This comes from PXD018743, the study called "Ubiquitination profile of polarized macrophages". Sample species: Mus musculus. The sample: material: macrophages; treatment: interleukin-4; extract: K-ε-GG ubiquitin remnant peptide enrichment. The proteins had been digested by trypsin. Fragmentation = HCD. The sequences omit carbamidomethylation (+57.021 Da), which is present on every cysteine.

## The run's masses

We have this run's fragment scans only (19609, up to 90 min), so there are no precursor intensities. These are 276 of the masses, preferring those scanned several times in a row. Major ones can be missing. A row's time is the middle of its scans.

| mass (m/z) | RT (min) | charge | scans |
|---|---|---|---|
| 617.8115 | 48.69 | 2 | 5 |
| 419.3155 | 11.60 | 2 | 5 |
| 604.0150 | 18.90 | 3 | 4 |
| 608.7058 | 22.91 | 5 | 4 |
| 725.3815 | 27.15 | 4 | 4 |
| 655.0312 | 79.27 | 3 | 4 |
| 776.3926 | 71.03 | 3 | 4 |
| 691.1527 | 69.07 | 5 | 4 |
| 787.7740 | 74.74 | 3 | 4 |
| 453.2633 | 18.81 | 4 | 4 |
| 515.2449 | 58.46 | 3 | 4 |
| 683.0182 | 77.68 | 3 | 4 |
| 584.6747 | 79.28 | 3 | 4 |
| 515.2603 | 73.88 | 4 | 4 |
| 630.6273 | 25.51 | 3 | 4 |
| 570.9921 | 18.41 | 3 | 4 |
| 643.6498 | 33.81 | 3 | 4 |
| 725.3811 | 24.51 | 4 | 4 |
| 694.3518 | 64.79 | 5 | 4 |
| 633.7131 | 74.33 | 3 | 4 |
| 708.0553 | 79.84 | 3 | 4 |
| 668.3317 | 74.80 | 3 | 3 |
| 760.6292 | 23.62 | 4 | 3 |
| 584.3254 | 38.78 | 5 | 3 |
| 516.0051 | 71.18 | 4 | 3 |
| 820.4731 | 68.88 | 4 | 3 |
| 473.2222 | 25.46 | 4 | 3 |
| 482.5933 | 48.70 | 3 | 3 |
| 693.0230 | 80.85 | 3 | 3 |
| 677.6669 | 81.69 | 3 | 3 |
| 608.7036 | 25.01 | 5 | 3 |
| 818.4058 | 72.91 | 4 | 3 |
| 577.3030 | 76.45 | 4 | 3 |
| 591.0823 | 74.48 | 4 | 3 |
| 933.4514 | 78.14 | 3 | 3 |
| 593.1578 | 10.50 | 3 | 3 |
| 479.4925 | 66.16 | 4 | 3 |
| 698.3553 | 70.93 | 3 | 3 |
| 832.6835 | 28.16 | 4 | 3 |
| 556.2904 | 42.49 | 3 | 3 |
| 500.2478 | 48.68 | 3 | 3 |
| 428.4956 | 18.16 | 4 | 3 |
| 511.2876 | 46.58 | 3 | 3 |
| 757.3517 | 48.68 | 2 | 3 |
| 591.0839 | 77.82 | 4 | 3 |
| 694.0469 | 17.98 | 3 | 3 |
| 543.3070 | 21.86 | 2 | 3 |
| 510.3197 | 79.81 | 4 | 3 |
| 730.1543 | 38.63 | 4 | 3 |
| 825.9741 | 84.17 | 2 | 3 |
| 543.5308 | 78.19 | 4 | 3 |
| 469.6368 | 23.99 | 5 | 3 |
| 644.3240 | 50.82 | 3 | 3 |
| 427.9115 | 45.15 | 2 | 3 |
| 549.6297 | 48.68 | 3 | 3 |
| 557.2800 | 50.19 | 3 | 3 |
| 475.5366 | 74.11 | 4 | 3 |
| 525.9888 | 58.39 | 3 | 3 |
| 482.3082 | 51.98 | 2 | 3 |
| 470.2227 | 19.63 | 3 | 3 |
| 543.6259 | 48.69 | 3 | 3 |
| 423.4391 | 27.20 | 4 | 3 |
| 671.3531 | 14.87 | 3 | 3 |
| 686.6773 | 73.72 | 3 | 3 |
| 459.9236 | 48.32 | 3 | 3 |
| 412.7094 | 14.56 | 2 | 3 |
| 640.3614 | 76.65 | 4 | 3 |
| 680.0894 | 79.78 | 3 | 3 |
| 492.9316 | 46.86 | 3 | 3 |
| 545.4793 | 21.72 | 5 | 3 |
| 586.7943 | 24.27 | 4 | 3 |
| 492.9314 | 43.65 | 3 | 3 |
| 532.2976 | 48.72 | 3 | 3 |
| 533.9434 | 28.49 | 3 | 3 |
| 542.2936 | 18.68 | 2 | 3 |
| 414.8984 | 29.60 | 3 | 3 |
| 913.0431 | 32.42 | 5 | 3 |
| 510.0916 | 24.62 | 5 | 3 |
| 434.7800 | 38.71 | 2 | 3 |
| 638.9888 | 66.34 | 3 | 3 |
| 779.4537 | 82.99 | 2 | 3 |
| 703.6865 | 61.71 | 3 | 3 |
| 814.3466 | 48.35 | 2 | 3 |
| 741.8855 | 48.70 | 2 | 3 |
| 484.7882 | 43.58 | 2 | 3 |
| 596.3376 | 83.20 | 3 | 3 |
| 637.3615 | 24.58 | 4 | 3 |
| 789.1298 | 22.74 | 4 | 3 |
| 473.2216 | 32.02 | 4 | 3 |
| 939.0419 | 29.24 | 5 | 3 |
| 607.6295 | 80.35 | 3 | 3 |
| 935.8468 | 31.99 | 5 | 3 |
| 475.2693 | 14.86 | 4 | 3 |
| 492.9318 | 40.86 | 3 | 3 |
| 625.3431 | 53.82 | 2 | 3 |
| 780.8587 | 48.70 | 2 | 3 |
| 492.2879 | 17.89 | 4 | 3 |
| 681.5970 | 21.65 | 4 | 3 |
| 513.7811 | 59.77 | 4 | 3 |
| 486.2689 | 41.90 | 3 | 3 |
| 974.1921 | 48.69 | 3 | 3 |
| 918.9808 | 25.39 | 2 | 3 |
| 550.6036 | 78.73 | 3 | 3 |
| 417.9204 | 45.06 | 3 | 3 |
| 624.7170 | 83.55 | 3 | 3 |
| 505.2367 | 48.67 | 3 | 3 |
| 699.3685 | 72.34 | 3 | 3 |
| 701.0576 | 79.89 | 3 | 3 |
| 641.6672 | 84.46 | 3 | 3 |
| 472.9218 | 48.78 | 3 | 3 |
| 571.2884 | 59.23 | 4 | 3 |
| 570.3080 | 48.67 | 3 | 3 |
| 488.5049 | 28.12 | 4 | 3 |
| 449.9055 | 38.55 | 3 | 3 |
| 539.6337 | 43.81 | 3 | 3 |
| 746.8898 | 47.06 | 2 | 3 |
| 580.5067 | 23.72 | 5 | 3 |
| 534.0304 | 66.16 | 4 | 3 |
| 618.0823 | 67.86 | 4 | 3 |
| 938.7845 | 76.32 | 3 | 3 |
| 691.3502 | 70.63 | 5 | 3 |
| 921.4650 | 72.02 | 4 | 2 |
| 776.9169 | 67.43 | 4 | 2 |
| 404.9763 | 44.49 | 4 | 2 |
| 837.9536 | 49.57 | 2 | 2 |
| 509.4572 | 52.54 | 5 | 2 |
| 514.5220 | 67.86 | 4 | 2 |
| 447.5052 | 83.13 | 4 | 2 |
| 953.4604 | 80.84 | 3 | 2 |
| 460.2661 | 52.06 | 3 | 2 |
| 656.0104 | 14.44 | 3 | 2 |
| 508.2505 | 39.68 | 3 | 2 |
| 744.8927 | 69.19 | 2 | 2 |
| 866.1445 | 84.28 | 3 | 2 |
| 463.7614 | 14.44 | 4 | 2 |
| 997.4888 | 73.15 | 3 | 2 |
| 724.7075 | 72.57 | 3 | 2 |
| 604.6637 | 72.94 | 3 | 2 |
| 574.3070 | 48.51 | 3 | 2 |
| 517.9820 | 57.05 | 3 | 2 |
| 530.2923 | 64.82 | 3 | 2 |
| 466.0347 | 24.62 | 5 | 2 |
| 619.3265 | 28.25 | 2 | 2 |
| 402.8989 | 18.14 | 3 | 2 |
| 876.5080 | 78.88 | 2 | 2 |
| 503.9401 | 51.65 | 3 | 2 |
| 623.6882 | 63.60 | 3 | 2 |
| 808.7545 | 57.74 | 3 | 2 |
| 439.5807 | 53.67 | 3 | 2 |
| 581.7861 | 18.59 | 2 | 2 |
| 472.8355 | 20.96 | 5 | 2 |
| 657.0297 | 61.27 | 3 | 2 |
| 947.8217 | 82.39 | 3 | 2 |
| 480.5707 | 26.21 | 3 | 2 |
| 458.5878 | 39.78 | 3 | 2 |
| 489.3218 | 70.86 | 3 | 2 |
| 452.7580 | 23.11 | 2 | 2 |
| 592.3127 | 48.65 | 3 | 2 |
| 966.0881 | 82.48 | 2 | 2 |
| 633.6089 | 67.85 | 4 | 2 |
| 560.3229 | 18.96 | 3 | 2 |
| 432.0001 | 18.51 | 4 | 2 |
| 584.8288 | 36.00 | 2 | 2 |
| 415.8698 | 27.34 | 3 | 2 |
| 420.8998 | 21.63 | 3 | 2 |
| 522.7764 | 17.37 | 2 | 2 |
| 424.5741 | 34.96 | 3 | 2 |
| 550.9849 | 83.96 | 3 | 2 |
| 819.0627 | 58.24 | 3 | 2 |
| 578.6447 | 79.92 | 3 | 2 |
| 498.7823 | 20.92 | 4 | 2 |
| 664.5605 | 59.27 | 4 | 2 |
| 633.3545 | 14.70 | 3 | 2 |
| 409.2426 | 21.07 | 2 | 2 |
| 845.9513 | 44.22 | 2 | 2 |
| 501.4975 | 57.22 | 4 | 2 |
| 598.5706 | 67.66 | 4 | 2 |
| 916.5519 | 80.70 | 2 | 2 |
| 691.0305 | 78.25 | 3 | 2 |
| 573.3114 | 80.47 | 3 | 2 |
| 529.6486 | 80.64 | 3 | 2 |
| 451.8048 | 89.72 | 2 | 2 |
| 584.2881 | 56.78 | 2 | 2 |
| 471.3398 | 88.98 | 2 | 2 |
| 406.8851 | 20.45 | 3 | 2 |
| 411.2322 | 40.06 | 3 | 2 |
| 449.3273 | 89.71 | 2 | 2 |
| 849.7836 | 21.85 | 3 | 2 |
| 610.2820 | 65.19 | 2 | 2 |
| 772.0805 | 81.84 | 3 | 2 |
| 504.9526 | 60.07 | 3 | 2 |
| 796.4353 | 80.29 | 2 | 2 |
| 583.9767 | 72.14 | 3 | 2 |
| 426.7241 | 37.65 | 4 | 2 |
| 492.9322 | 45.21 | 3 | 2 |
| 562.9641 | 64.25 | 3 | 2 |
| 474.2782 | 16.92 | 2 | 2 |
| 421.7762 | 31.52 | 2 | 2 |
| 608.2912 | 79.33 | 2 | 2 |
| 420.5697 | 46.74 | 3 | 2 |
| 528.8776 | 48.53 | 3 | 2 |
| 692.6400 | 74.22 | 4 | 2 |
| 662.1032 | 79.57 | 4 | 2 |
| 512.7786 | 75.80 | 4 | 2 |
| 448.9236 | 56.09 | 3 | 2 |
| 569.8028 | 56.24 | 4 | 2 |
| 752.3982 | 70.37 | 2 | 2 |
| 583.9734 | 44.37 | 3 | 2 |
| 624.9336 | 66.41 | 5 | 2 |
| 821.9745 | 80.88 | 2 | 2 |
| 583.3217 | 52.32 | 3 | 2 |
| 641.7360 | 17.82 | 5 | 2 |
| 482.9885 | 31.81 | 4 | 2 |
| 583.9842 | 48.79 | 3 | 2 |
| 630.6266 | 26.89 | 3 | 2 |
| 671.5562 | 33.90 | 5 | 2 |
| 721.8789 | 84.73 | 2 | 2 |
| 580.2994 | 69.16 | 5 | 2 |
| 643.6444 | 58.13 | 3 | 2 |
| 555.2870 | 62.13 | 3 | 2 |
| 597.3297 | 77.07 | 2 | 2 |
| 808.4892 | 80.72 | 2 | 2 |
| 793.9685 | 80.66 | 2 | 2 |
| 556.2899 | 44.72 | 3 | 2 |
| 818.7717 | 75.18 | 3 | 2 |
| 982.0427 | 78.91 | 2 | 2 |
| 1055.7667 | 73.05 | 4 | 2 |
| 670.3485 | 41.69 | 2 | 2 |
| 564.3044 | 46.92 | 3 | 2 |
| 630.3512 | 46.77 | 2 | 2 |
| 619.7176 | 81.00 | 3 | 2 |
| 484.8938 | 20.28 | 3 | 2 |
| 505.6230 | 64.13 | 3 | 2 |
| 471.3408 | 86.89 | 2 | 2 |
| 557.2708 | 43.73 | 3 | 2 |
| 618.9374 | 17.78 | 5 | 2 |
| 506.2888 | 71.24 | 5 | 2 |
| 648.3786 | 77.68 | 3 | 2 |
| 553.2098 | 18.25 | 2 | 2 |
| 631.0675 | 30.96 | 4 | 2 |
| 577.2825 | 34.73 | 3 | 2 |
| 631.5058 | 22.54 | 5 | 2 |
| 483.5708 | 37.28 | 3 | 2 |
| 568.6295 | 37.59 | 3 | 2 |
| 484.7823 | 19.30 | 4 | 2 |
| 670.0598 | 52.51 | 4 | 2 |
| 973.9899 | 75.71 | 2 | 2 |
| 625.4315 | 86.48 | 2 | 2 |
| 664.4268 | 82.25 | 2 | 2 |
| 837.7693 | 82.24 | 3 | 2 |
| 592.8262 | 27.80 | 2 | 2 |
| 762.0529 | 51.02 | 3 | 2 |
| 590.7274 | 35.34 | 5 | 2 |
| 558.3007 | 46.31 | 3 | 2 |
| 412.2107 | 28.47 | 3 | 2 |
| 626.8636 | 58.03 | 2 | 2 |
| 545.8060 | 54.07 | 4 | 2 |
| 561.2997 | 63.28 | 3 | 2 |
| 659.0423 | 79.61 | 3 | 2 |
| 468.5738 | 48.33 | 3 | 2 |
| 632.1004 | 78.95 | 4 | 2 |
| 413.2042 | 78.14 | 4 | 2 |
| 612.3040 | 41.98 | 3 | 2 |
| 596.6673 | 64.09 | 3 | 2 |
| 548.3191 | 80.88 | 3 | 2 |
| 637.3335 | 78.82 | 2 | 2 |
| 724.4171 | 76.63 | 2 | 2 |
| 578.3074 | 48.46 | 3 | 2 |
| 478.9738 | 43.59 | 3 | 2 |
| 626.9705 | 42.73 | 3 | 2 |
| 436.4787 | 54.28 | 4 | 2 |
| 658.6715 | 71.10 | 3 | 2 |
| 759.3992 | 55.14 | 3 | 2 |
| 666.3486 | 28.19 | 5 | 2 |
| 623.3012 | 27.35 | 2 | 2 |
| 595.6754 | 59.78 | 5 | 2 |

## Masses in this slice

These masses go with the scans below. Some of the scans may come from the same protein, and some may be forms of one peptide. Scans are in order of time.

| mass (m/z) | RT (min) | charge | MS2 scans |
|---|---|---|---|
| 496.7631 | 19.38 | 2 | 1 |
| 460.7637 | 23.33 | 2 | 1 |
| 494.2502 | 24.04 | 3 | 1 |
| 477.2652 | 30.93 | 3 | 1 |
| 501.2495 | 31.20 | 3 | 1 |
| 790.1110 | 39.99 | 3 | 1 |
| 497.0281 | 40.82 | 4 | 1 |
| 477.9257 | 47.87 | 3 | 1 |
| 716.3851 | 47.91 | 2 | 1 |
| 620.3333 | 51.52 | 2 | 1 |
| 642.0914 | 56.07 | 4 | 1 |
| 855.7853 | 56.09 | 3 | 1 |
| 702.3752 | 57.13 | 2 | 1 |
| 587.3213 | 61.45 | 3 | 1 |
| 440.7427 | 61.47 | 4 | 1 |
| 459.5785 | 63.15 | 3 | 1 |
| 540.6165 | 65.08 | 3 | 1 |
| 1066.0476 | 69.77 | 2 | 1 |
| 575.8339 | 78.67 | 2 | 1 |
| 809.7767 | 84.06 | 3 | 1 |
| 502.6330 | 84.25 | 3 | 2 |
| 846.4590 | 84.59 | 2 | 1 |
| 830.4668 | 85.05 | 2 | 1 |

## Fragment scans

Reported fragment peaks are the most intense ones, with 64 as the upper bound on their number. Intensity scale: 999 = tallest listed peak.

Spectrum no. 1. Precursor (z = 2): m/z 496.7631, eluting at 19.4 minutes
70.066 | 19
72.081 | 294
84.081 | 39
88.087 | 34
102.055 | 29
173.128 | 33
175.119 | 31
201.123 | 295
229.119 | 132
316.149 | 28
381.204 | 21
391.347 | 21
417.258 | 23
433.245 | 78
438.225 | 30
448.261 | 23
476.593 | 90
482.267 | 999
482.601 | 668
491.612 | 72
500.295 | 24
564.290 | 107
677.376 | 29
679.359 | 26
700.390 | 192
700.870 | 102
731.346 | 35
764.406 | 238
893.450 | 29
Explained peaks:
| m/z | ion |
|---|---|
| 72.081 | Imm-V |
| 102.055 | Imm-E |
| 175.119 | y1 |
| 201.123 | a2 |
| 229.119 | b2 |
| 316.149 | b3 |
| 417.258 | y2 |
| 438.225 | y6-H2O^2 |
| 500.295 | y3-CH4SO |
| 564.290 | y3 |
| 677.376 | y4 |
| 764.406 | y5 |
| 893.450 | y6 |
Call: VESIM(+15.99)K(+114.04)R
Est. probability: 99%
Source protein: V-type proton ATPase catalytic subunit A (Atp6v1a, P50516)

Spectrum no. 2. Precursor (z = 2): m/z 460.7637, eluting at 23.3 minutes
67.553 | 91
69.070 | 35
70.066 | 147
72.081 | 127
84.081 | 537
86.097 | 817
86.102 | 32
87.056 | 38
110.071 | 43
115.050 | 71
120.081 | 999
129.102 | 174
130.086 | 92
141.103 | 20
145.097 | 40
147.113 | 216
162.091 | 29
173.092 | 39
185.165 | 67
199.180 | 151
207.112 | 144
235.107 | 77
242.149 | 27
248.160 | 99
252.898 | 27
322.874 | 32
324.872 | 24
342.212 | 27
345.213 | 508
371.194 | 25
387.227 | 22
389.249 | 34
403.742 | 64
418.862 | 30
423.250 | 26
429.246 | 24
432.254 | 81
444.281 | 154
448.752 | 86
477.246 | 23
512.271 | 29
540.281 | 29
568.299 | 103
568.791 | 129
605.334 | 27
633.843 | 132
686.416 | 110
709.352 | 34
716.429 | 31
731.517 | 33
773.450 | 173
Explained peaks:
| m/z | ion |
|---|---|
| 70.066 | Imm-P |
| 72.081 | Imm-V |
| 84.081 | Imm-K-NH3 |
| 120.081 | Imm-F |
| 129.102 | y1-H2O |
| 130.086 | y1-NH3 |
| 147.113 | y1 |
| 207.112 | a2 |
| 235.107 | b2 |
| 248.160 | y2 |
| 342.212 | internal K(+114.04)V |
| 345.213 | y3 |
| 387.227 | y6^2 |
| 429.246 | internal SK(+114.04)V |
| 444.281 | y4 |
| 477.246 | b3 |
| 686.416 | y5 |
| 773.450 | y6 |
Call: FSK(+114.04)VPTK
Est. probability: 99%
Source protein: ATPase GET3 (Get3, O54984)

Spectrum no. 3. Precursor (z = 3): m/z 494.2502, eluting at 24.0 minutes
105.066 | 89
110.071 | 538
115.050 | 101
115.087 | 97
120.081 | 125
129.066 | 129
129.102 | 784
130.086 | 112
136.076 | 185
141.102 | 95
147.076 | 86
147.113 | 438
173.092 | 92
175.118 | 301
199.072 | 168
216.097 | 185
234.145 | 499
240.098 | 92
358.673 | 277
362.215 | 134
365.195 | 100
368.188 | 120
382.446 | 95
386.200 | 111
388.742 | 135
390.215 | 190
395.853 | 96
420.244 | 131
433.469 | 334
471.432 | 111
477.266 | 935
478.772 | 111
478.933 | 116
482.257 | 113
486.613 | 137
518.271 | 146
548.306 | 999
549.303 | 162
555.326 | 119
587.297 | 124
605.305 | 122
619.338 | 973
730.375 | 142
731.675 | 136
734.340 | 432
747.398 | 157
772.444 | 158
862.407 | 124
Explained peaks:
| m/z | ion |
|---|---|
| 120.081 | Imm-F |
| 129.066 | internal AG |
| 129.102 | y1-H2O |
| 130.086 | y1-NH3 |
| 147.113 | y1 |
| 216.097 | internal QS |
| 234.145 | y2 |
| 358.673 | b5-H2O^2 |
| 362.215 | a2 |
| 365.195 | y8-H2O^2 |
| 390.215 | b2 |
| 420.244 | y4 |
| 477.266 | y5 |
| 518.271 | b3 |
| 548.306 | y6 |
| 587.297 | b4-H2O |
| 605.305 | b4 |
| 619.338 | y7 |
| 730.375 | y8-NH3 |
| 734.340 | b5 |
| 747.398 | y8 |
| 862.407 | b6 |
Call: K(+114.04)FQSEQAAGSVSK
Est. probability: 99%
Source protein: Mitochondrial fission 1 protein (Fis1, Q9CQ92)

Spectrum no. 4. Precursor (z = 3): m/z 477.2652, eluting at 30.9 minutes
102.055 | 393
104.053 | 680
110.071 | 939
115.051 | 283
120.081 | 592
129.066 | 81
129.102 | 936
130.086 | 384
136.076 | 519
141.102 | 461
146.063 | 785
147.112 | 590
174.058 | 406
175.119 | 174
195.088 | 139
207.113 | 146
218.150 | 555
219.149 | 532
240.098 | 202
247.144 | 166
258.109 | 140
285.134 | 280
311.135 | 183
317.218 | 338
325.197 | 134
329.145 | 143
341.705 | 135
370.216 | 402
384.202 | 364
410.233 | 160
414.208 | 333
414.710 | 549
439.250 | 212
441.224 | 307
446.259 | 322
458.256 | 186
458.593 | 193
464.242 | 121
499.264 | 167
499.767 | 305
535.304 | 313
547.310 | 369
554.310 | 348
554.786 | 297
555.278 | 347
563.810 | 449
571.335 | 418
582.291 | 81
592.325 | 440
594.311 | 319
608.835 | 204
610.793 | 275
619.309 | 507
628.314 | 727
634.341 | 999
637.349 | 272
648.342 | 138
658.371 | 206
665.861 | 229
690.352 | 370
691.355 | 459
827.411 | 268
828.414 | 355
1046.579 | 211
Explained peaks:
| m/z | ion |
|---|---|
| 102.055 | Imm-E |
| 110.071 | Imm-H |
| 120.081 | Imm-F |
| 129.102 | y1-H2O |
| 130.086 | y1-NH3 |
| 147.112 | y1 |
| 218.150 | y2 |
| 219.149 | a2 |
| 247.144 | b2 |
| 317.218 | y3 |
| 384.202 | b3 |
| 441.224 | b4 |
| 446.259 | y4 |
| 547.310 | y5 |
| 554.310 | b5 |
| 592.325 | y10^2 |
| 634.341 | y6 |
| 665.861 | y11^2 |
| 1046.579 | y9 |
Call: VFHGLK(+114.04)STEVAK
Est. probability: 99%
Source protein: Plastin-2 (Lcp1, Q61233)

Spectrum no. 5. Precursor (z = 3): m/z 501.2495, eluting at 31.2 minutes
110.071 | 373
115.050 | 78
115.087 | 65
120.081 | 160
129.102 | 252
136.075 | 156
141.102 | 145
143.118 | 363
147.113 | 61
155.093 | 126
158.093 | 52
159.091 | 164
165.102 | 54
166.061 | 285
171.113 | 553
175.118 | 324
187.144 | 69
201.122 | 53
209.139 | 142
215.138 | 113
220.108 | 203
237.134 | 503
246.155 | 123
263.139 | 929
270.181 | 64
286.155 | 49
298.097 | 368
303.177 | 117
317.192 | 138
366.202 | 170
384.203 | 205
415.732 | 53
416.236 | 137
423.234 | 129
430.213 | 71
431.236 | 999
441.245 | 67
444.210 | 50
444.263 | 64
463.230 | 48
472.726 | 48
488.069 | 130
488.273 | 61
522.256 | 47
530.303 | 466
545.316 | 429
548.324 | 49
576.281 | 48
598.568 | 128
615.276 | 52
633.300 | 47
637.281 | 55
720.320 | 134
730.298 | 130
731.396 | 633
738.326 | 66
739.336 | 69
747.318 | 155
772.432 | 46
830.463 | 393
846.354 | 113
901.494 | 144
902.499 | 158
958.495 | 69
Explained peaks:
| m/z | ion |
|---|---|
| 110.071 | Imm-H |
| 120.081 | Imm-F |
| 158.093 | y1-NH3 |
| 175.118 | y1 |
| 209.139 | a2 |
| 237.134 | b2 |
| 246.155 | y2 |
| 317.192 | y3 |
| 384.203 | b3 |
| 431.236 | y4 |
| 530.303 | y5 |
| 615.276 | b5 |
| 633.300 | y10^2 |
| 730.298 | b6 |
| 772.432 | y6 |
| 958.495 | y8 |
Call: VHFCADK(+114.04)VNAAR
Est. probability: 99%
Source protein: Low-density lipoprotein receptor-related protein 12 (Lrp12, Q8BUJ9)

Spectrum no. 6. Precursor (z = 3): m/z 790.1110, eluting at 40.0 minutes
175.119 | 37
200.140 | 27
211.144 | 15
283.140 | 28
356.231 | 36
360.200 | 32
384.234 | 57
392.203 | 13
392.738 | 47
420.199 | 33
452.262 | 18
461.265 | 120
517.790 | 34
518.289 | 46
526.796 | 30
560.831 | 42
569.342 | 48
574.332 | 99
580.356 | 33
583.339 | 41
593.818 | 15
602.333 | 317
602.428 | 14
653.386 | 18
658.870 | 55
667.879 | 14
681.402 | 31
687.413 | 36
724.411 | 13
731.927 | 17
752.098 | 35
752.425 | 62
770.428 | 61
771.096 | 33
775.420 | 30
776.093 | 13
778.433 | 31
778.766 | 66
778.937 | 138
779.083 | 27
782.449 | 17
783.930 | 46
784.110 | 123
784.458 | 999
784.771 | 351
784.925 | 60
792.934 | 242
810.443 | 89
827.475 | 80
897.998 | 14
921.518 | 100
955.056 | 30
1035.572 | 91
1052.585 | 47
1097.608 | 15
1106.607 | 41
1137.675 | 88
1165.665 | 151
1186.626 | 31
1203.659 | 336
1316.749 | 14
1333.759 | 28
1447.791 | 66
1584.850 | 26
Explained peaks:
| m/z | ion |
|---|---|
| 175.119 | y1 |
| 200.140 | a2 |
| 211.144 | internal LP |
| 283.140 | internal PAN |
| 356.231 | internal K(+114.04)L |
| 360.200 | y3 |
| 384.234 | b3 |
| 392.738 | y7^2 |
| 420.199 | internal PANH |
| 452.262 | y8-H2O^2 |
| 461.265 | y8^2 |
| 517.790 | b8-H2O^2 |
| 518.289 | y9^2 |
| 526.796 | b8^2 |
| 574.332 | y5 |
| 580.356 | b5 |
| 583.339 | b9^2 |
| 593.818 | y11-NH3^2 |
| 602.333 | y11^2 |
| 658.870 | y12^2 |
| 681.402 | b6 |
| 687.413 | y6 |
| 724.411 | b12^2 |
| 782.449 | a7 |
| 783.930 | b13-H2O^2 |
| 784.110 | precursor-H2O^3 |
| 784.458 | y7 |
| 792.934 | b13^2 |
| 810.443 | b7 |
| 897.998 | b15^2 |
| 921.518 | y8 |
| 1035.572 | y9 |
| 1052.585 | b8 |
| 1097.608 | b19^2 |
| 1106.607 | y10 |
| 1137.675 | a9 |
| 1165.665 | b9 |
| 1186.626 | y11-NH3 |
| 1203.659 | y11 |
| 1316.749 | y12 |
| 1333.759 | b11 |
| 1447.791 | b12 |
| 1584.850 | b13 |
Call: QVRPVTEK(+114.04)LPANHPLLTGQR
Est. probability: 99%
Source protein: V-type proton ATPase catalytic subunit A (Atp6v1a, P50516)

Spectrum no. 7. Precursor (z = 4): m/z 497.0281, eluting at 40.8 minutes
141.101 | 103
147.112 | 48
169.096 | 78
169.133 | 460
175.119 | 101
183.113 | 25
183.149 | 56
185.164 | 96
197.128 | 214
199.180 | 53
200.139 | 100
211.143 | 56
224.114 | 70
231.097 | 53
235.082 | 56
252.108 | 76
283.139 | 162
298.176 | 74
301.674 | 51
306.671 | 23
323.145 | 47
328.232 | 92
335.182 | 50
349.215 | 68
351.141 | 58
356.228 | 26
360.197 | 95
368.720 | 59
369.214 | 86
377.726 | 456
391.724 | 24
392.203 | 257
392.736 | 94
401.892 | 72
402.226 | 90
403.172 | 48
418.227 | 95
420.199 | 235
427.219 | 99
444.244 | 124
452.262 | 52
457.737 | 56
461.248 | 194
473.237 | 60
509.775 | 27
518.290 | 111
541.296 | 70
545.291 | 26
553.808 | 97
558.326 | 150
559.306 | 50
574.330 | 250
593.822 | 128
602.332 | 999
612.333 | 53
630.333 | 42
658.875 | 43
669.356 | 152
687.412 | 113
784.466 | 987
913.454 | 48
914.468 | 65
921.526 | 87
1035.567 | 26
Relative to scan 6, the neutral mass is about 383.23 Da lighter. The peaks in common include that scan's y6, y7, y7^2, y8, y9, y9^2, y11^2 and y12^2. Moved by the same mass, divided by the ion's charge: scan 6's b5 to 197.128 (b2 here), b6 to 298.176 (b3 here), b7 to 427.219 (b4 here), b8 to 669.356 (b5 here), b8^2 to 335.182 (b5^2 here).
Explained peaks:
| m/z | ion |
|---|---|
| 141.101 | internal PA-CO |
| 169.096 | internal PA |
| 169.133 | a2 |
| 175.119 | y1 |
| 183.149 | internal LP-CO |
| 197.128 | b2 |
| 211.143 | internal LP |
| 224.114 | internal NH-CO |
| 231.097 | internal TE |
| 252.108 | internal NH |
| 283.139 | internal PAN |
| 298.176 | b3 |
| 323.145 | internal ANH |
| 328.232 | internal K(+114.04)L-CO |
| 335.182 | b5^2 |
| 356.228 | internal K(+114.04)L |
| 360.197 | y3 |
| 391.724 | b6^2 |
| 392.736 | y7^2 |
| 401.892 | y11^3 |
| 402.226 | y11^3 iso1 |
| 420.199 | internal PANH |
| 427.219 | b4 |
| 452.262 | y8-H2O^2 |
| 461.248 | y4 |
| 473.237 | internal TEK(+114.04) |
| 509.775 | y9-NH3^2 |
| 518.290 | y9^2 |
| 545.291 | y10-NH3^2 |
| 553.808 | y10^2 |
| 574.330 | y5 |
| 593.822 | y11-NH3^2 |
| 602.332 | y11^2 |
| 630.333 | internal PANHPL |
| 658.875 | y12^2 |
| 669.356 | b5 |
| 687.412 | y6 |
| 784.466 | y7 |
| 921.526 | y8 |
| 1035.567 | y9 |
Call: PVTEK(+114.04)LPANHPLLTGQR
Est. probability: 99%
Source protein: V-type proton ATPase catalytic subunit A (Atp6v1a, P50516)

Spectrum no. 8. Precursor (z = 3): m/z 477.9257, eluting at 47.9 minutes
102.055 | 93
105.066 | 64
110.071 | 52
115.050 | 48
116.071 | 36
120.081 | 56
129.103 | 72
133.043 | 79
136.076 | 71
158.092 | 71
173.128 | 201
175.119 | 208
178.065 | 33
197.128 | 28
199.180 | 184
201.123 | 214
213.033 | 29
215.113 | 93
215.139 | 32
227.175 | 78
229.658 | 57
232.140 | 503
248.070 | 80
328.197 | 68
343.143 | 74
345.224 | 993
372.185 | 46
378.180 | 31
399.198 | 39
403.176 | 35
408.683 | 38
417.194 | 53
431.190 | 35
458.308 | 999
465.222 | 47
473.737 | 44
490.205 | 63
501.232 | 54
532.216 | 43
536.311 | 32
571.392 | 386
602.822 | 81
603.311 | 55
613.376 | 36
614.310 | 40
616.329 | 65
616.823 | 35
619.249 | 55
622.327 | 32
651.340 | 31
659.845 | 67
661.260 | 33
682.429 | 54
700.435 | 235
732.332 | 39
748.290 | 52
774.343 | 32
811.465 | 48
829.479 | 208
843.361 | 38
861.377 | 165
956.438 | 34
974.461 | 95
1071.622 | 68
Explained peaks:
| m/z | ion |
|---|---|
| 102.055 | Imm-E |
| 133.043 | Imm-C(cam) |
| 158.092 | y1-NH3 |
| 173.128 | a2 |
| 175.119 | y1 |
| 199.180 | internal LL-CO |
| 201.123 | b2 |
| 215.113 | y2-NH3 |
| 227.175 | internal LL |
| 229.658 | y4^2 |
| 232.140 | y2 |
| 248.070 | internal SC |
| 328.197 | y3-NH3 |
| 343.143 | b3-H2O |
| 345.224 | y3 |
| 372.185 | internal K(+114.04)E |
| 403.176 | internal CK(+114.04) |
| 431.190 | b6^2 |
| 458.308 | y4 |
| 490.205 | internal SCK(+114.04) |
| 501.232 | internal K(+114.04)EE |
| 532.216 | internal CK(+114.04)E |
| 536.311 | y8^2 |
| 571.392 | y5 |
| 614.310 | internal K(+114.04)EEL |
| 616.329 | y9^2 |
| 619.249 | internal SCK(+114.04)E |
| 659.845 | y10^2 |
| 661.260 | internal CK(+114.04)EE |
| 682.429 | y6-H2O |
| 700.435 | y6 |
| 732.332 | b5 |
| 811.465 | y7-H2O |
| 829.479 | y7 |
| 843.361 | b6-H2O |
| 861.377 | b6 |
| 974.461 | b7 |
| 1071.622 | y8 |
Call: ISCK(+114.04)EELLLGR
Est. probability: 99%
Source protein: Protein BTG1 (Btg1, P62325)

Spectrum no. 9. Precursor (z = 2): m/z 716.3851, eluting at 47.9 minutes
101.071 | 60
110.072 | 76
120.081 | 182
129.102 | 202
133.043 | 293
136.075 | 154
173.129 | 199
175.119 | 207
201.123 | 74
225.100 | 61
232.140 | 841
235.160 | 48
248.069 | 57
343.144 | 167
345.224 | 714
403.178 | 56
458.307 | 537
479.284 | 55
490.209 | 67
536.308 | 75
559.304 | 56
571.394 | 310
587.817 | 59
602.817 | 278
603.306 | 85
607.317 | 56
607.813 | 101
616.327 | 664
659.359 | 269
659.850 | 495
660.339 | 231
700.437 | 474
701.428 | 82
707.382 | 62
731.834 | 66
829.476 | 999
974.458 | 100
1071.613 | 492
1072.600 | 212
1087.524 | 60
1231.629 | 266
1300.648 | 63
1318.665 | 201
The same neutral mass as scan 8, in a different charge state and at about the same time. Recurring here: that scan's y4, y5, y6, y7, y8, y8^2, y9^2 and y10^2.
Explained peaks:
| m/z | ion |
|---|---|
| 133.043 | Imm-C(cam) |
| 173.129 | a2 |
| 175.119 | y1 |
| 201.123 | b2 |
| 232.140 | y2 |
| 248.069 | internal SC |
| 343.144 | b3-H2O |
| 345.224 | y3 |
| 458.307 | y4 |
| 490.209 | internal SCK(+114.04) |
| 536.308 | y8^2 |
| 571.394 | y5 |
| 607.317 | y9-H2O^2 |
| 607.813 | y9-NH3^2 |
| 616.327 | y9^2 |
| 659.850 | y10^2 |
| 700.437 | y6 |
| 707.382 | precursor-H2O^2 |
| 829.476 | y7 |
| 974.458 | b7 |
| 1071.613 | y8 |
| 1087.524 | b8 |
| 1231.629 | y9 |
| 1300.648 | y10-H2O |
| 1318.665 | y10 |
Call: ISCK(+114.04)EELLLGR
Est. probability: 99%
Source protein: Protein BTG1 (Btg1, P62325)

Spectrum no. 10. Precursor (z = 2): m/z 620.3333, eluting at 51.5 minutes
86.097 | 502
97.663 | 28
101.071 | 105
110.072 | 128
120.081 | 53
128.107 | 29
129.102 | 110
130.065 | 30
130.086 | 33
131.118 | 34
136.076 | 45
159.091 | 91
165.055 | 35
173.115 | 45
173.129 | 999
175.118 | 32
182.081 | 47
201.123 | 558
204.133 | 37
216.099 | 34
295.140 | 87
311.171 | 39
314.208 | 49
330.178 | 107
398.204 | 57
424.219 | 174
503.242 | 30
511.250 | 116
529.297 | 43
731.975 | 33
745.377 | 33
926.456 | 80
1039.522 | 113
Explained peaks:
| m/z | ion |
|---|---|
| 86.097 | Imm-L/I |
| 101.071 | Imm-Q |
| 136.076 | Imm-Y |
| 173.129 | a2 |
| 182.081 | y1 |
| 201.123 | b2 |
| 216.099 | internal SQ |
| 314.208 | b3 |
| 330.178 | internal SK(+114.04) |
| 424.219 | y2 |
| 511.250 | y3 |
| 529.297 | b5 |
| 926.456 | y7 |
Call: TVISQSLSK(+114.04)Y
Est. probability: 99%
Source protein: V-type proton ATPase catalytic subunit A (Atp6v1a, P50516)

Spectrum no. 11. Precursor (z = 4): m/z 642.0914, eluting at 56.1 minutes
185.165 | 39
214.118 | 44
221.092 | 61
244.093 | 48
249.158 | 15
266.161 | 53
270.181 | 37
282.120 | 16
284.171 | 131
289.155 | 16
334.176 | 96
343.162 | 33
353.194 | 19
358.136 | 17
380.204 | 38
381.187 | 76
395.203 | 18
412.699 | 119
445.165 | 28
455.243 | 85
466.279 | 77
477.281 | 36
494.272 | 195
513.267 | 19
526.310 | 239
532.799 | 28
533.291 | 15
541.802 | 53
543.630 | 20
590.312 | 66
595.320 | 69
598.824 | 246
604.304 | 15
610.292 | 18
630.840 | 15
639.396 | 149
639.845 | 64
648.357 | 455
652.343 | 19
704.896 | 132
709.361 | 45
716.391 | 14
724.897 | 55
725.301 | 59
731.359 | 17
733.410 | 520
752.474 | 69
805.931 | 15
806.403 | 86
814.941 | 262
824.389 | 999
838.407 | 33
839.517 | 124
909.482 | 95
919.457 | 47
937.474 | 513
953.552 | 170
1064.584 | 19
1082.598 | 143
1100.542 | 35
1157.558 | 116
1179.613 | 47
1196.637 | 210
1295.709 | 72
Explained peaks:
| m/z | ion |
|---|---|
| 214.118 | internal VN |
| 221.092 | internal YG |
| 244.093 | internal NE |
| 266.161 | y2-H2O |
| 270.181 | internal GIV |
| 282.120 | internal GSH |
| 284.171 | y2 |
| 289.155 | b6-H2O^2 |
| 334.176 | internal IYG |
| 343.162 | internal VNE |
| 353.194 | a4 |
| 358.136 | internal NEN |
| 380.204 | internal K(+114.04)H |
| 381.187 | b4 |
| 395.203 | internal GSHI |
| 412.699 | b9^2 |
| 445.165 | internal NENS |
| 466.279 | a5 |
| 477.281 | y7^2 |
| 494.272 | b5 |
| 526.310 | y3 |
| 532.799 | y8-H2O^2 |
| 533.291 | y8-NH3^2 |
| 541.802 | y8^2 |
| 543.630 | y13^3 |
| 590.312 | y9-NH3^2 |
| 595.320 | b6 |
| 598.824 | y9^2 |
| 639.396 | y4 |
| 639.845 | y10-NH3^2 |
| 648.357 | y10^2 |
| 652.343 | b7 |
| 704.896 | y11^2 |
| 709.361 | b8 |
| 724.897 | y12-NH3^2 |
| 733.410 | y12^2 |
| 752.474 | y5 |
| 805.931 | y13-H2O^2 |
| 814.941 | y13^2 |
| 824.389 | b9 |
| 839.517 | y6 |
| 909.482 | a10 |
| 919.457 | b10-H2O |
| 937.474 | b10 |
| 953.552 | y7 |
| 1064.584 | y8-H2O |
| 1082.598 | y8 |
| 1100.542 | b11 |
| 1157.558 | b12 |
| 1179.613 | y9-NH3 |
| 1196.637 | y9 |
| 1295.709 | y10 |
Call: VGSHITGGDIYGIVNENSLIK(+114.04)HK
Est. probability: 99%
Source protein: V-type proton ATPase catalytic subunit A (Atp6v1a, P50516)

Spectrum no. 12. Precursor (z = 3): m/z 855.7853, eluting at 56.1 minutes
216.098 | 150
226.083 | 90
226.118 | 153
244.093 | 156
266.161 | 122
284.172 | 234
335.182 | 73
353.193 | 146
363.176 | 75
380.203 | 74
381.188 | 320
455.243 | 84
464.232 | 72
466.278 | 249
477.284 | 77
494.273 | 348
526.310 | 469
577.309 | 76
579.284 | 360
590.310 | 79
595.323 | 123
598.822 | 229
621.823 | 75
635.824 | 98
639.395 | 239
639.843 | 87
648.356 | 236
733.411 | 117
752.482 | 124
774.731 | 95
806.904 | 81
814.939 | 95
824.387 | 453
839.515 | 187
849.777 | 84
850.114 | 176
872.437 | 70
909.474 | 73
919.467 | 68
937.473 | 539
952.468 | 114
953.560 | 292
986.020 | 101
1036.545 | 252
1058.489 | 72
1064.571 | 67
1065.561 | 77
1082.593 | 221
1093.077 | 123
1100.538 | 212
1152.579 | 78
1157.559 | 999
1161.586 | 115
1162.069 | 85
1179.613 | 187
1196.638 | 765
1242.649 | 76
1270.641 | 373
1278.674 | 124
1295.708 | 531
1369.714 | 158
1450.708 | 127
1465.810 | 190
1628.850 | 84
The same neutral mass as scan 11, at another charge and at about the same time. Shared peaks include that scan's y7^2, y8, y9, y9^2, y10, y10^2, y12^2 and y13^2.
Explained peaks:
| m/z | ion |
|---|---|
| 216.098 | internal TGG |
| 226.083 | internal NE-H2O |
| 226.118 | b3-H2O |
| 244.093 | internal NE |
| 266.161 | y2-H2O |
| 284.172 | y2 |
| 353.193 | a4 |
| 363.176 | b4-H2O |
| 380.203 | internal K(+114.04)H |
| 381.188 | b4 |
| 466.278 | a5 |
| 477.284 | y7^2 |
| 494.273 | b5 |
| 526.310 | y3 |
| 577.309 | b6-H2O |
| 579.284 | b12^2 |
| 590.310 | y9-NH3^2 |
| 595.323 | b6 |
| 598.822 | y9^2 |
| 635.824 | b13^2 |
| 639.395 | y4 |
| 639.843 | y10-NH3^2 |
| 648.356 | y10^2 |
| 733.411 | y12^2 |
| 752.482 | y5 |
| 806.904 | b16^2 |
| 814.939 | y13^2 |
| 824.387 | b9 |
| 839.515 | y6 |
| 849.777 | precursor-H2O^3 |
| 850.114 | precursor-NH3^3 |
| 909.474 | a10 |
| 919.467 | b10-H2O |
| 937.473 | b10 |
| 953.560 | y7 |
| 986.020 | y17^2 |
| 1036.545 | y18^2 |
| 1065.561 | y8-NH3 |
| 1082.593 | y8 |
| 1093.077 | y19^2 |
| 1100.538 | b11 |
| 1157.559 | b12 |
| 1179.613 | y9-NH3 |
| 1196.638 | y9 |
| 1242.649 | a13 |
| 1270.641 | b13 |
| 1278.674 | y10-NH3 |
| 1295.708 | y10 |
| 1369.714 | b14 |
| 1465.810 | y12 |
Call: VGSHITGGDIYGIVNENSLIK(+114.04)HK
Est. probability: 99%
Source protein: V-type proton ATPase catalytic subunit A (Atp6v1a, P50516)

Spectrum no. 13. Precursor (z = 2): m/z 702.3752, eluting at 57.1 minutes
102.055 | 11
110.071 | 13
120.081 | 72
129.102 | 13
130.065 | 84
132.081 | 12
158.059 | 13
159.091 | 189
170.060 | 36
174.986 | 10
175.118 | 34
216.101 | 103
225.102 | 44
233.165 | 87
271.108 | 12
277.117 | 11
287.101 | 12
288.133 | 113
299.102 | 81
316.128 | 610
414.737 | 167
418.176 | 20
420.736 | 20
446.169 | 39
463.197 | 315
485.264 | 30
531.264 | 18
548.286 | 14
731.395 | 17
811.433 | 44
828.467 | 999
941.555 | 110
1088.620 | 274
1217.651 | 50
Explained peaks:
| m/z | ion |
|---|---|
| 102.055 | Imm-E |
| 120.081 | Imm-F |
| 159.091 | Imm-W |
| 175.118 | y1 |
| 277.117 | internal EF |
| 288.133 | a2 |
| 316.128 | b2 |
| 414.737 | y6^2 |
| 463.197 | b3 |
| 811.433 | y6-NH3 |
| 828.467 | y6 |
| 941.555 | y7 |
| 1088.620 | y8 |
| 1217.651 | y9 |
Call: WEFIPSK(+114.04)NLR
Est. probability: 99%
Source protein: V-type proton ATPase catalytic subunit A (Atp6v1a, P50516)

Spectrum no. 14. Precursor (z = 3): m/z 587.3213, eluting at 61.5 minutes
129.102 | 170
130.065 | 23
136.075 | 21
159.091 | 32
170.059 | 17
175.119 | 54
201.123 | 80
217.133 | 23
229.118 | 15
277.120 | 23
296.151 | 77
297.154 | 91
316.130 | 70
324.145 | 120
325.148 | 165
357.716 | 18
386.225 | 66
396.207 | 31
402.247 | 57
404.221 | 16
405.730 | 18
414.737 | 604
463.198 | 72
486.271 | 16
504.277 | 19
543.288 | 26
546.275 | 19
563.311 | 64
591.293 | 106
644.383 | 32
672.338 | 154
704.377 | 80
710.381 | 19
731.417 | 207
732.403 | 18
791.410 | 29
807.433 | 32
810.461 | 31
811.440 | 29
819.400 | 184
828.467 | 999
Relative to scan 13, the neutral mass is about 356.21 Da heavier. Shared peaks include that scan's y1, y6 and y6^2. Shifted by that mass: scan 13's b2 to 672.338 (b5 here), b3 to 819.400 (b6 here).
Explained peaks:
| m/z | ion |
|---|---|
| 159.091 | Imm-W |
| 175.119 | y1 |
| 201.123 | a2 |
| 229.118 | b2 |
| 277.120 | internal EF |
| 316.130 | internal WE |
| 402.247 | y3 |
| 405.730 | y6-H2O^2 |
| 414.737 | y6^2 |
| 463.198 | internal WEF |
| 543.288 | b4 |
| 591.293 | internal KWEF |
| 644.383 | y4 |
| 672.338 | b5 |
| 731.417 | y5 |
| 791.410 | a6 |
| 810.461 | y6-H2O |
| 811.440 | y6-NH3 |
| 819.400 | b6 |
| 828.467 | y6 |
Call: DIKWEFIPSK(+114.04)NLR
Est. probability: 99%
Source protein: V-type proton ATPase catalytic subunit A (Atp6v1a, P50516)

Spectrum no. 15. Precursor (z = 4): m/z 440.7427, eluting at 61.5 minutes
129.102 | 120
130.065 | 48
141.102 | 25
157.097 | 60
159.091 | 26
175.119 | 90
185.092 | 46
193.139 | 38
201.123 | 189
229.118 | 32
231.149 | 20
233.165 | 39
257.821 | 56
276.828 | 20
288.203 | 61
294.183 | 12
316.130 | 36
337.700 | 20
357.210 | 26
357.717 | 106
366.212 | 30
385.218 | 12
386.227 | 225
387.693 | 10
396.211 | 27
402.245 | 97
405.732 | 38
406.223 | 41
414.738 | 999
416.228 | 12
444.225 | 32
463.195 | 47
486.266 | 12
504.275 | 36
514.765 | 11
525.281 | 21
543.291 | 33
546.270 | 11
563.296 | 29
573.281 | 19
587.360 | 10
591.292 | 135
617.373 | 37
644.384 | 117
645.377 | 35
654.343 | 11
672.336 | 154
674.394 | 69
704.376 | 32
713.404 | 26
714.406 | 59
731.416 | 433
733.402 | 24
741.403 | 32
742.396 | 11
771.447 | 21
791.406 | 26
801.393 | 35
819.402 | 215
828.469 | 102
The same neutral mass as scan 14, in a different charge state and at about the same time. Recurring here: that scan's b5, b6, y1, y3, y4, y5, y6 and y6^2.
Explained peaks:
| m/z | ion |
|---|---|
| 157.097 | internal PS-CO |
| 159.091 | Imm-W |
| 175.119 | y1 |
| 185.092 | internal PS |
| 201.123 | a2 |
| 229.118 | b2 |
| 276.828 | y6^3 |
| 288.203 | y2 |
| 316.130 | internal WE |
| 357.210 | b3 |
| 366.212 | y5^2 |
| 385.218 | y3-NH3 |
| 402.245 | y3 |
| 405.732 | y6-H2O^2 |
| 406.223 | y6-NH3^2 |
| 414.738 | y6^2 |
| 444.225 | internal KWE |
| 463.195 | internal WEF |
| 525.281 | b4-H2O |
| 543.291 | b4 |
| 591.292 | internal KWEF |
| 644.384 | y4 |
| 672.336 | b5 |
| 713.404 | y5-H2O |
| 731.416 | y5 |
| 791.406 | a6 |
| 801.393 | b6-H2O |
| 819.402 | b6 |
| 828.469 | y6 |
Call: DIKWEFIPSK(+114.04)NLR
Est. probability: 99%
Source protein: V-type proton ATPase catalytic subunit A (Atp6v1a, P50516)

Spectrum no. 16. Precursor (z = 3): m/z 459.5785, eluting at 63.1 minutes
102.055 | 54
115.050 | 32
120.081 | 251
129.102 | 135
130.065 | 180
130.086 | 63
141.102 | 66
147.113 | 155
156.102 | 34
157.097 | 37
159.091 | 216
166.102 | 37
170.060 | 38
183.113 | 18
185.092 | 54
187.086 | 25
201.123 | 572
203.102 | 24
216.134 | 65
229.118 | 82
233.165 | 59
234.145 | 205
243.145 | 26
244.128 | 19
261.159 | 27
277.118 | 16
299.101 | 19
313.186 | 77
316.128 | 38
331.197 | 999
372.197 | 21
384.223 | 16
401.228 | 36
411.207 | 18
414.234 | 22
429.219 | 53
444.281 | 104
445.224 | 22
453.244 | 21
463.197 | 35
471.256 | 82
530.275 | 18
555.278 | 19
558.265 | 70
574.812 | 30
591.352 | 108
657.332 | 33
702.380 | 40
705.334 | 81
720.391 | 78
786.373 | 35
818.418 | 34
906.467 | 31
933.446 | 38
Explained peaks:
| m/z | ion |
|---|---|
| 102.055 | Imm-E |
| 120.081 | Imm-F |
| 129.102 | y1-H2O |
| 130.086 | y1-NH3 |
| 147.113 | y1 |
| 157.097 | y3-H2O^2 |
| 159.091 | Imm-W |
| 166.102 | y3^2 |
| 185.092 | internal PS |
| 201.123 | a2 |
| 216.134 | y2-H2O |
| 229.118 | b2 |
| 233.165 | internal FI-CO |
| 234.145 | y2 |
| 261.159 | internal FI |
| 277.118 | internal EF |
| 313.186 | y3-H2O |
| 316.128 | internal WE |
| 331.197 | y3 |
| 444.281 | y4 |
| 445.224 | y7-NH3^2 |
| 453.244 | b3-H2O |
| 463.197 | internal WEF |
| 471.256 | b3 |
| 558.265 | internal K(+114.04)WE |
| 574.812 | y8^2 |
| 591.352 | y5 |
| 657.332 | b4 |
| 702.380 | y6-H2O |
| 705.334 | internal K(+114.04)WEF |
| 720.391 | y6 |
| 786.373 | b5 |
| 906.467 | y7 |
| 933.446 | b6 |
Call: DIK(+114.04)WEFIPSK
Est. probability: 99%
Source protein: V-type proton ATPase catalytic subunit A (Atp6v1a, P50516)

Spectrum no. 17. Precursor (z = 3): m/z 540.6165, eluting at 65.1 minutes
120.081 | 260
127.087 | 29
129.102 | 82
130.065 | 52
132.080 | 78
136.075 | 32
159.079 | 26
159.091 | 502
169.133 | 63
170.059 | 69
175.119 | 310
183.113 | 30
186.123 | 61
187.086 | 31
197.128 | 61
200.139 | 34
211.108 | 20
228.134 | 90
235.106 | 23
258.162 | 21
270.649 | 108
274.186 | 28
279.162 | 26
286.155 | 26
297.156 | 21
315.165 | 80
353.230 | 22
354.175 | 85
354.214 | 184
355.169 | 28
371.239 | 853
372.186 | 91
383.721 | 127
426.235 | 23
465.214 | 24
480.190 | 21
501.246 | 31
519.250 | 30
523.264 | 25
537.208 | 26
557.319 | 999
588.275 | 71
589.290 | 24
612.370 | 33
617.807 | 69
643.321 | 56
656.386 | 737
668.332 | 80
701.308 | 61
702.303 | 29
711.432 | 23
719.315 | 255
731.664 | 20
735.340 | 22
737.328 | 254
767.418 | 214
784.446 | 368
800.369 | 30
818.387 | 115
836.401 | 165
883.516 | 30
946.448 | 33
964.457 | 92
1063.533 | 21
Explained peaks:
| m/z | ion |
|---|---|
| 120.081 | Imm-F |
| 159.091 | Imm-W |
| 169.133 | internal PV-CO |
| 175.119 | y1 |
| 186.123 | y3^2 |
| 197.128 | internal PV |
| 200.139 | internal VQ-CO |
| 228.134 | internal VQ |
| 235.106 | internal FS |
| 258.162 | internal VW-CO |
| 270.649 | y4-NH3^2 |
| 274.186 | y2 |
| 279.162 | y4^2 |
| 286.155 | internal VW |
| 353.230 | y3-H2O |
| 354.175 | b2-H2O |
| 354.214 | y3-NH3 |
| 371.239 | y3 |
| 372.186 | b2 |
| 465.214 | internal FSMV |
| 501.246 | b3-H2O |
| 519.250 | b3 |
| 523.264 | b8-H2O^2 |
| 557.319 | y4 |
| 588.275 | b4-H2O |
| 656.386 | y5 |
| 719.315 | b5-H2O |
| 737.328 | b5 |
| 767.418 | y6-NH3 |
| 784.446 | y6 |
| 818.387 | b6-H2O |
| 836.401 | b6 |
| 883.516 | y7 |
| 946.448 | b7-H2O |
| 964.457 | b7 |
| 1063.533 | b8 |
Call: EK(+114.04)FSMVQVWPVR
Est. probability: 99%
Source protein: V-type proton ATPase catalytic subunit A (Atp6v1a, P50516)

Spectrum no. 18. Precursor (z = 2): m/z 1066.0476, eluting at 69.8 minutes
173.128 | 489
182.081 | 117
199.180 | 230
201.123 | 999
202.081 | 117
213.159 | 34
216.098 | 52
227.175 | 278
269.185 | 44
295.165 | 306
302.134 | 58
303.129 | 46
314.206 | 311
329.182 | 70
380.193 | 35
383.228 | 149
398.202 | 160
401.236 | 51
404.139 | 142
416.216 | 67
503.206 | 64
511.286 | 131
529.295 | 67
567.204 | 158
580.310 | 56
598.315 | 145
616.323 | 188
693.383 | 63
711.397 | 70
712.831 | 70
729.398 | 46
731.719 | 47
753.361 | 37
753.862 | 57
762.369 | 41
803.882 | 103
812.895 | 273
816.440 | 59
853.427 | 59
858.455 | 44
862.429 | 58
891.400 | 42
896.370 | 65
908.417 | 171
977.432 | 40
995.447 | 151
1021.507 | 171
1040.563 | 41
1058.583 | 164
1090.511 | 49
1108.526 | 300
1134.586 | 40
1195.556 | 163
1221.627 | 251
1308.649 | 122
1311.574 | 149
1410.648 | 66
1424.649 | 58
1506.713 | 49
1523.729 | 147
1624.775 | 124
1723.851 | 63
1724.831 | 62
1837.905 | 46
Relative to scan 10, this peptide measures about 891.43 Da heavier. Shared peaks include that scan's b2, b3, b5 and y1.
Explained peaks:
| m/z | ion |
|---|---|
| 173.128 | a2 |
| 182.081 | y1 |
| 199.180 | internal II-CO |
| 201.123 | b2 |
| 202.081 | internal SN |
| 213.159 | internal VI |
| 216.098 | internal SQ |
| 227.175 | internal II |
| 295.165 | y2 |
| 302.134 | internal SDV |
| 303.129 | internal SQS |
| 314.206 | b3 |
| 329.182 | internal ISQ |
| 383.228 | b4-H2O |
| 401.236 | b4 |
| 404.139 | internal SNSD |
| 416.216 | internal ISQS |
| 511.286 | b5-H2O |
| 529.295 | b5 |
| 598.315 | b6-H2O |
| 616.323 | b6 |
| 711.397 | b7-H2O |
| 803.882 | b14-H2O^2 |
| 812.895 | b14^2 |
| 816.440 | b8 |
| 853.427 | b15-H2O^2 |
| 862.429 | b15^2 |
| 1040.563 | b9-H2O |
| 1058.583 | b9 |
| 1221.627 | b10 |
| 1624.775 | b14 |
| 1723.851 | b15 |
Call: TVISQSLSK(+114.04)YSNSDVIIY
Est. probability: 99%
Source protein: V-type proton ATPase catalytic subunit A (Atp6v1a, P50516)

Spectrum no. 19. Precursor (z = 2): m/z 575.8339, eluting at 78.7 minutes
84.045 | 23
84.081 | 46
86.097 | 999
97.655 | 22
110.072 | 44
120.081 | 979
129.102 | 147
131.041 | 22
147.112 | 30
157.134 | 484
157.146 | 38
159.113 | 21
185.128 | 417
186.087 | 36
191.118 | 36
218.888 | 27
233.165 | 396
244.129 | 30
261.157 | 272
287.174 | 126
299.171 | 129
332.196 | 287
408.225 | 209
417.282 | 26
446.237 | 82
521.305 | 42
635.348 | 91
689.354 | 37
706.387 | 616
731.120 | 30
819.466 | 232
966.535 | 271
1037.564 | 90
Explained peaks:
| m/z | ion |
|---|---|
| 84.081 | Imm-K-NH3 |
| 86.097 | Imm-L/I |
| 120.081 | Imm-F |
| 129.102 | y1-H2O |
| 147.112 | y1 |
| 157.134 | a2 |
| 185.128 | b2 |
| 186.087 | internal AN |
| 244.129 | y2-NH3 |
| 261.157 | y2 |
| 299.171 | internal IAN |
| 332.196 | b3 |
| 408.225 | y3 |
| 446.237 | internal FIAN |
| 521.305 | y4 |
| 635.348 | y5 |
| 689.354 | y6-NH3 |
| 706.387 | y6 |
| 819.466 | y7 |
| 966.535 | y8 |
| 1037.564 | y9 |
Call: LAFIANLFNK
Est. probability: 99%
Source protein: Plastin-2 (Lcp1, Q61233)

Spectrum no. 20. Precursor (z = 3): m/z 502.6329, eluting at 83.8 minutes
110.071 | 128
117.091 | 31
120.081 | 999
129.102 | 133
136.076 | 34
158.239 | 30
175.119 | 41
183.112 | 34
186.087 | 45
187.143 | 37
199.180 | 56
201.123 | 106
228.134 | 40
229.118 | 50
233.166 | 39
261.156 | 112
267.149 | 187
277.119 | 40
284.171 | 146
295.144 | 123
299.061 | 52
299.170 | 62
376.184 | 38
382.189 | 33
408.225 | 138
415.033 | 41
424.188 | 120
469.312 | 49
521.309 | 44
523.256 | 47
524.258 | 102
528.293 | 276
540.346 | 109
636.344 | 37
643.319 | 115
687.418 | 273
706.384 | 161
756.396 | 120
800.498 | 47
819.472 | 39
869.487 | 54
Relative to scan 19, this peptide measures about 355.22 Da heavier. Recurring here: scan 19's y2, y3, y4, y6 and y7. Moved by the same mass: scan 19's b2 to 540.346 (b5 here), b3 to 687.418 (b6 here).
Explained peaks:
| m/z | ion |
|---|---|
| 120.081 | Imm-F |
| 129.102 | y1-H2O |
| 186.087 | internal AN |
| 228.134 | internal LN |
| 261.156 | y2 |
| 299.170 | internal NLA |
| 408.225 | y3 |
| 469.312 | b4 |
| 521.309 | y4 |
| 540.346 | b5 |
| 687.418 | b6 |
| 706.384 | y6 |
| 800.498 | b7 |
| 819.472 | y7 |
Call: KLNLAFIANLFNK
Est. probability: 99%
Source protein: Plastin-2 (Lcp1, Q61233)

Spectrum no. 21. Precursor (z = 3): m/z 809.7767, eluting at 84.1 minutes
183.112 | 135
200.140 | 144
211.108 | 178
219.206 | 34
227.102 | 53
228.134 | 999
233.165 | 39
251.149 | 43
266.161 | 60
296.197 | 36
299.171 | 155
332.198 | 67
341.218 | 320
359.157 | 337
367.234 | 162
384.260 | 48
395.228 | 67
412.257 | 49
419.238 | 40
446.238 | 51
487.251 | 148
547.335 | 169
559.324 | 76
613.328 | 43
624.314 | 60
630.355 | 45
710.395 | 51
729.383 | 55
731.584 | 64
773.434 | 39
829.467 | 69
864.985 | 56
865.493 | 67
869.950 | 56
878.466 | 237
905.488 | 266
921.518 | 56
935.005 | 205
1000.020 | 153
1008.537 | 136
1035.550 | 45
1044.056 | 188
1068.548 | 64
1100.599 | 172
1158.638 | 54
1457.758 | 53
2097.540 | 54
Explained peaks:
| m/z | ion |
|---|---|
| 200.140 | a2 |
| 211.108 | b2-NH3 |
| 227.102 | internal PE |
| 228.134 | b2 |
| 251.149 | internal LH |
| 266.161 | internal HK |
| 299.171 | internal NLA |
| 332.198 | internal LAF |
| 341.218 | b3 |
| 359.157 | y3 |
| 384.260 | a4 |
| 395.228 | b4-NH3 |
| 412.257 | b4 |
| 419.238 | internal PALH |
| 446.238 | internal NLAF |
| 487.251 | y4 |
| 547.335 | internal PALHK |
| 559.324 | b5 |
| 624.314 | y5 |
| 729.383 | y12^2 |
| 869.950 | y15-NH3^2 |
| 878.466 | y15^2 |
| 905.488 | y8 |
| 935.005 | y16^2 |
| 1000.020 | y17-NH3^2 |
| 1008.537 | y17^2 |
| 1035.550 | y18-NH3^2 |
| 1044.056 | y18^2 |
| 1068.548 | y9 |
| 1100.599 | y19^2 |
| 1457.758 | y12 |
Call: LNLAFIANLFNKYPALHKPEN
Est. probability: 99%
Source protein: Plastin-2 (Lcp1, Q61233)

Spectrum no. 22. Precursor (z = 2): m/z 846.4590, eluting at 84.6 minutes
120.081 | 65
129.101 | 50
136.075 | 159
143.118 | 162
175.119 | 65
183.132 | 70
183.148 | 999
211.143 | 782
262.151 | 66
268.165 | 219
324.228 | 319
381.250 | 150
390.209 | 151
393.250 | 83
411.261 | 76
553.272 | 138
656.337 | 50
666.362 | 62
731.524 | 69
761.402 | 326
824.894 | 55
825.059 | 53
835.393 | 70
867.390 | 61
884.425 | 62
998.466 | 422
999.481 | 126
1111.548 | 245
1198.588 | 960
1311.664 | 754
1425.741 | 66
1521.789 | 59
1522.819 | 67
Explained peaks:
| m/z | ion |
|---|---|
| 136.075 | Imm-Y |
| 143.118 | a2 |
| 175.119 | y1 |
| 183.148 | internal IP-CO |
| 211.143 | internal IP |
| 262.151 | y2 |
| 268.165 | b3 |
| 324.228 | internal IPI |
| 381.250 | b4 |
| 390.209 | y3 |
| 411.261 | internal PILS |
| 553.272 | y4 |
| 656.337 | y10^2 |
| 666.362 | y5 |
| 761.402 | y12^2 |
| 867.390 | y6-NH3 |
| 884.425 | y6 |
| 998.466 | y7 |
| 1111.548 | y8 |
| 1198.588 | y9 |
| 1311.664 | y10 |
| 1521.789 | y12 |
Call: GIPILSLNW(+31.99)LYQSR
Est. probability: 90%
Source protein: Mediator of DNA damage checkpoint protein 1 (Mdc1, Q5PSV9)

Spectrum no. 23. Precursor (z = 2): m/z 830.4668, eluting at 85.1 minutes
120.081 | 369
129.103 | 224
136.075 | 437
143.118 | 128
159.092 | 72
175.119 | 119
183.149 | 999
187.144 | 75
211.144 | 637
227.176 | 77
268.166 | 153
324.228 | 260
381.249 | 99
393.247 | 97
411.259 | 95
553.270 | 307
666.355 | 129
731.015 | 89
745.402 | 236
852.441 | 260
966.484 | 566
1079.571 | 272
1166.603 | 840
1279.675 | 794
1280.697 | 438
Against scan 22, this peptide measures about 31.98 Da lighter. Shared peaks include scan 22's b3, b4, y1, y4 and y5. Moved by the same mass: that scan's y6 to 852.441, y7 to 966.484, y8 to 1079.571, y9 to 1166.603, y10 to 1279.675.
Explained peaks:
| m/z | ion |
|---|---|
| 136.075 | Imm-Y |
| 143.118 | a2 |
| 159.092 | Imm-W |
| 175.119 | y1 |
| 183.149 | internal IP-CO |
| 211.144 | internal IP |
| 227.176 | internal IL |
| 268.166 | b3 |
| 324.228 | internal IPI |
| 381.249 | b4 |
| 411.259 | internal PILS |
| 553.270 | y4 |
| 666.355 | y5 |
| 745.402 | y12^2 |
| 852.441 | y6 |
| 966.484 | y7 |
| 1079.571 | y8 |
| 1166.603 | y9 |
| 1279.675 | y10 |
Call: GIPILSLNWLYQSR
Est. probability: 99%
Source protein: Mediator of DNA damage checkpoint protein 1 (Mdc1, Q5PSV9)

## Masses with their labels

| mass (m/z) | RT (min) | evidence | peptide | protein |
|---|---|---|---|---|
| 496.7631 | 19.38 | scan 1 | VESIM(+15.99)K(+114.04)R | Atp6v1a |
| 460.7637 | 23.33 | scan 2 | FSK(+114.04)VPTK | Get3 |
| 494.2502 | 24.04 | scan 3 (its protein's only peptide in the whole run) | K(+114.04)FQSEQAAGSVSK | Fis1 (rests on one peptide) |
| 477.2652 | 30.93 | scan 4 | VFHGLK(+114.04)STEVAK | Lcp1 |
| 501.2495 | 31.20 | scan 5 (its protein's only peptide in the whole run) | VHFCADK(+114.04)VNAAR | Lrp12 (rests on one peptide) |
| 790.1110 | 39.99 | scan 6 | QVRPVTEK(+114.04)LPANHPLLTGQR | Atp6v1a |
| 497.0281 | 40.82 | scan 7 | PVTEK(+114.04)LPANHPLLTGQR | Atp6v1a |
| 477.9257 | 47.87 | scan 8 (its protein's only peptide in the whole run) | ISCK(+114.04)EELLLGR | Btg1 (rests on one peptide) |
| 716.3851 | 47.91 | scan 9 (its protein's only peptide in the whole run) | ISCK(+114.04)EELLLGR | Btg1 (rests on one peptide) |
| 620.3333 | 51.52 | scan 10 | TVISQSLSK(+114.04)Y | Atp6v1a |
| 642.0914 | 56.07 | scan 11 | VGSHITGGDIYGIVNENSLIK(+114.04)HK | Atp6v1a |
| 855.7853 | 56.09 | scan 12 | VGSHITGGDIYGIVNENSLIK(+114.04)HK | Atp6v1a |
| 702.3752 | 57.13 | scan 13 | WEFIPSK(+114.04)NLR | Atp6v1a |
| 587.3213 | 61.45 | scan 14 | DIKWEFIPSK(+114.04)NLR | Atp6v1a |
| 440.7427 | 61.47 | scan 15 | DIKWEFIPSK(+114.04)NLR | Atp6v1a |
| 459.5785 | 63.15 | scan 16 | DIK(+114.04)WEFIPSK | Atp6v1a |
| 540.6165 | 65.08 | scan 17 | EK(+114.04)FSMVQVWPVR | Atp6v1a |
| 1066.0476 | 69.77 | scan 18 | TVISQSLSK(+114.04)YSNSDVIIY | Atp6v1a |
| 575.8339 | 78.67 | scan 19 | LAFIANLFNK | Lcp1 |
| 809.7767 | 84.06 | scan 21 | LNLAFIANLFNKYPALHKPEN | Lcp1 |
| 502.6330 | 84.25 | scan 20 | KLNLAFIANLFNK | Lcp1 |
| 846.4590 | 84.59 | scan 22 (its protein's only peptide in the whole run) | GIPILSLNW(+31.99)LYQSR | Mdc1 (rests on one peptide) |
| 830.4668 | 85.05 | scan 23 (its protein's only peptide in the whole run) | GIPILSLNWLYQSR | Mdc1 (rests on one peptide) |

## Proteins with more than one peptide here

- Scans 1, 6, 7, 10, 11, 12, 13, 14, 15, 16, 17 and 18: 10 peptides of V-type proton ATPase catalytic subunit A (Atp6v1a, P50516). These scans cover residues 130-165, 201-232, 257-274 and 302-308 of its 617 residues.
- Scans 4, 19, 20 and 21: 4 peptides of Plastin-2 (Lcp1, Q61233). These scans cover residues 77-88 and 361-382 of its 627 residues.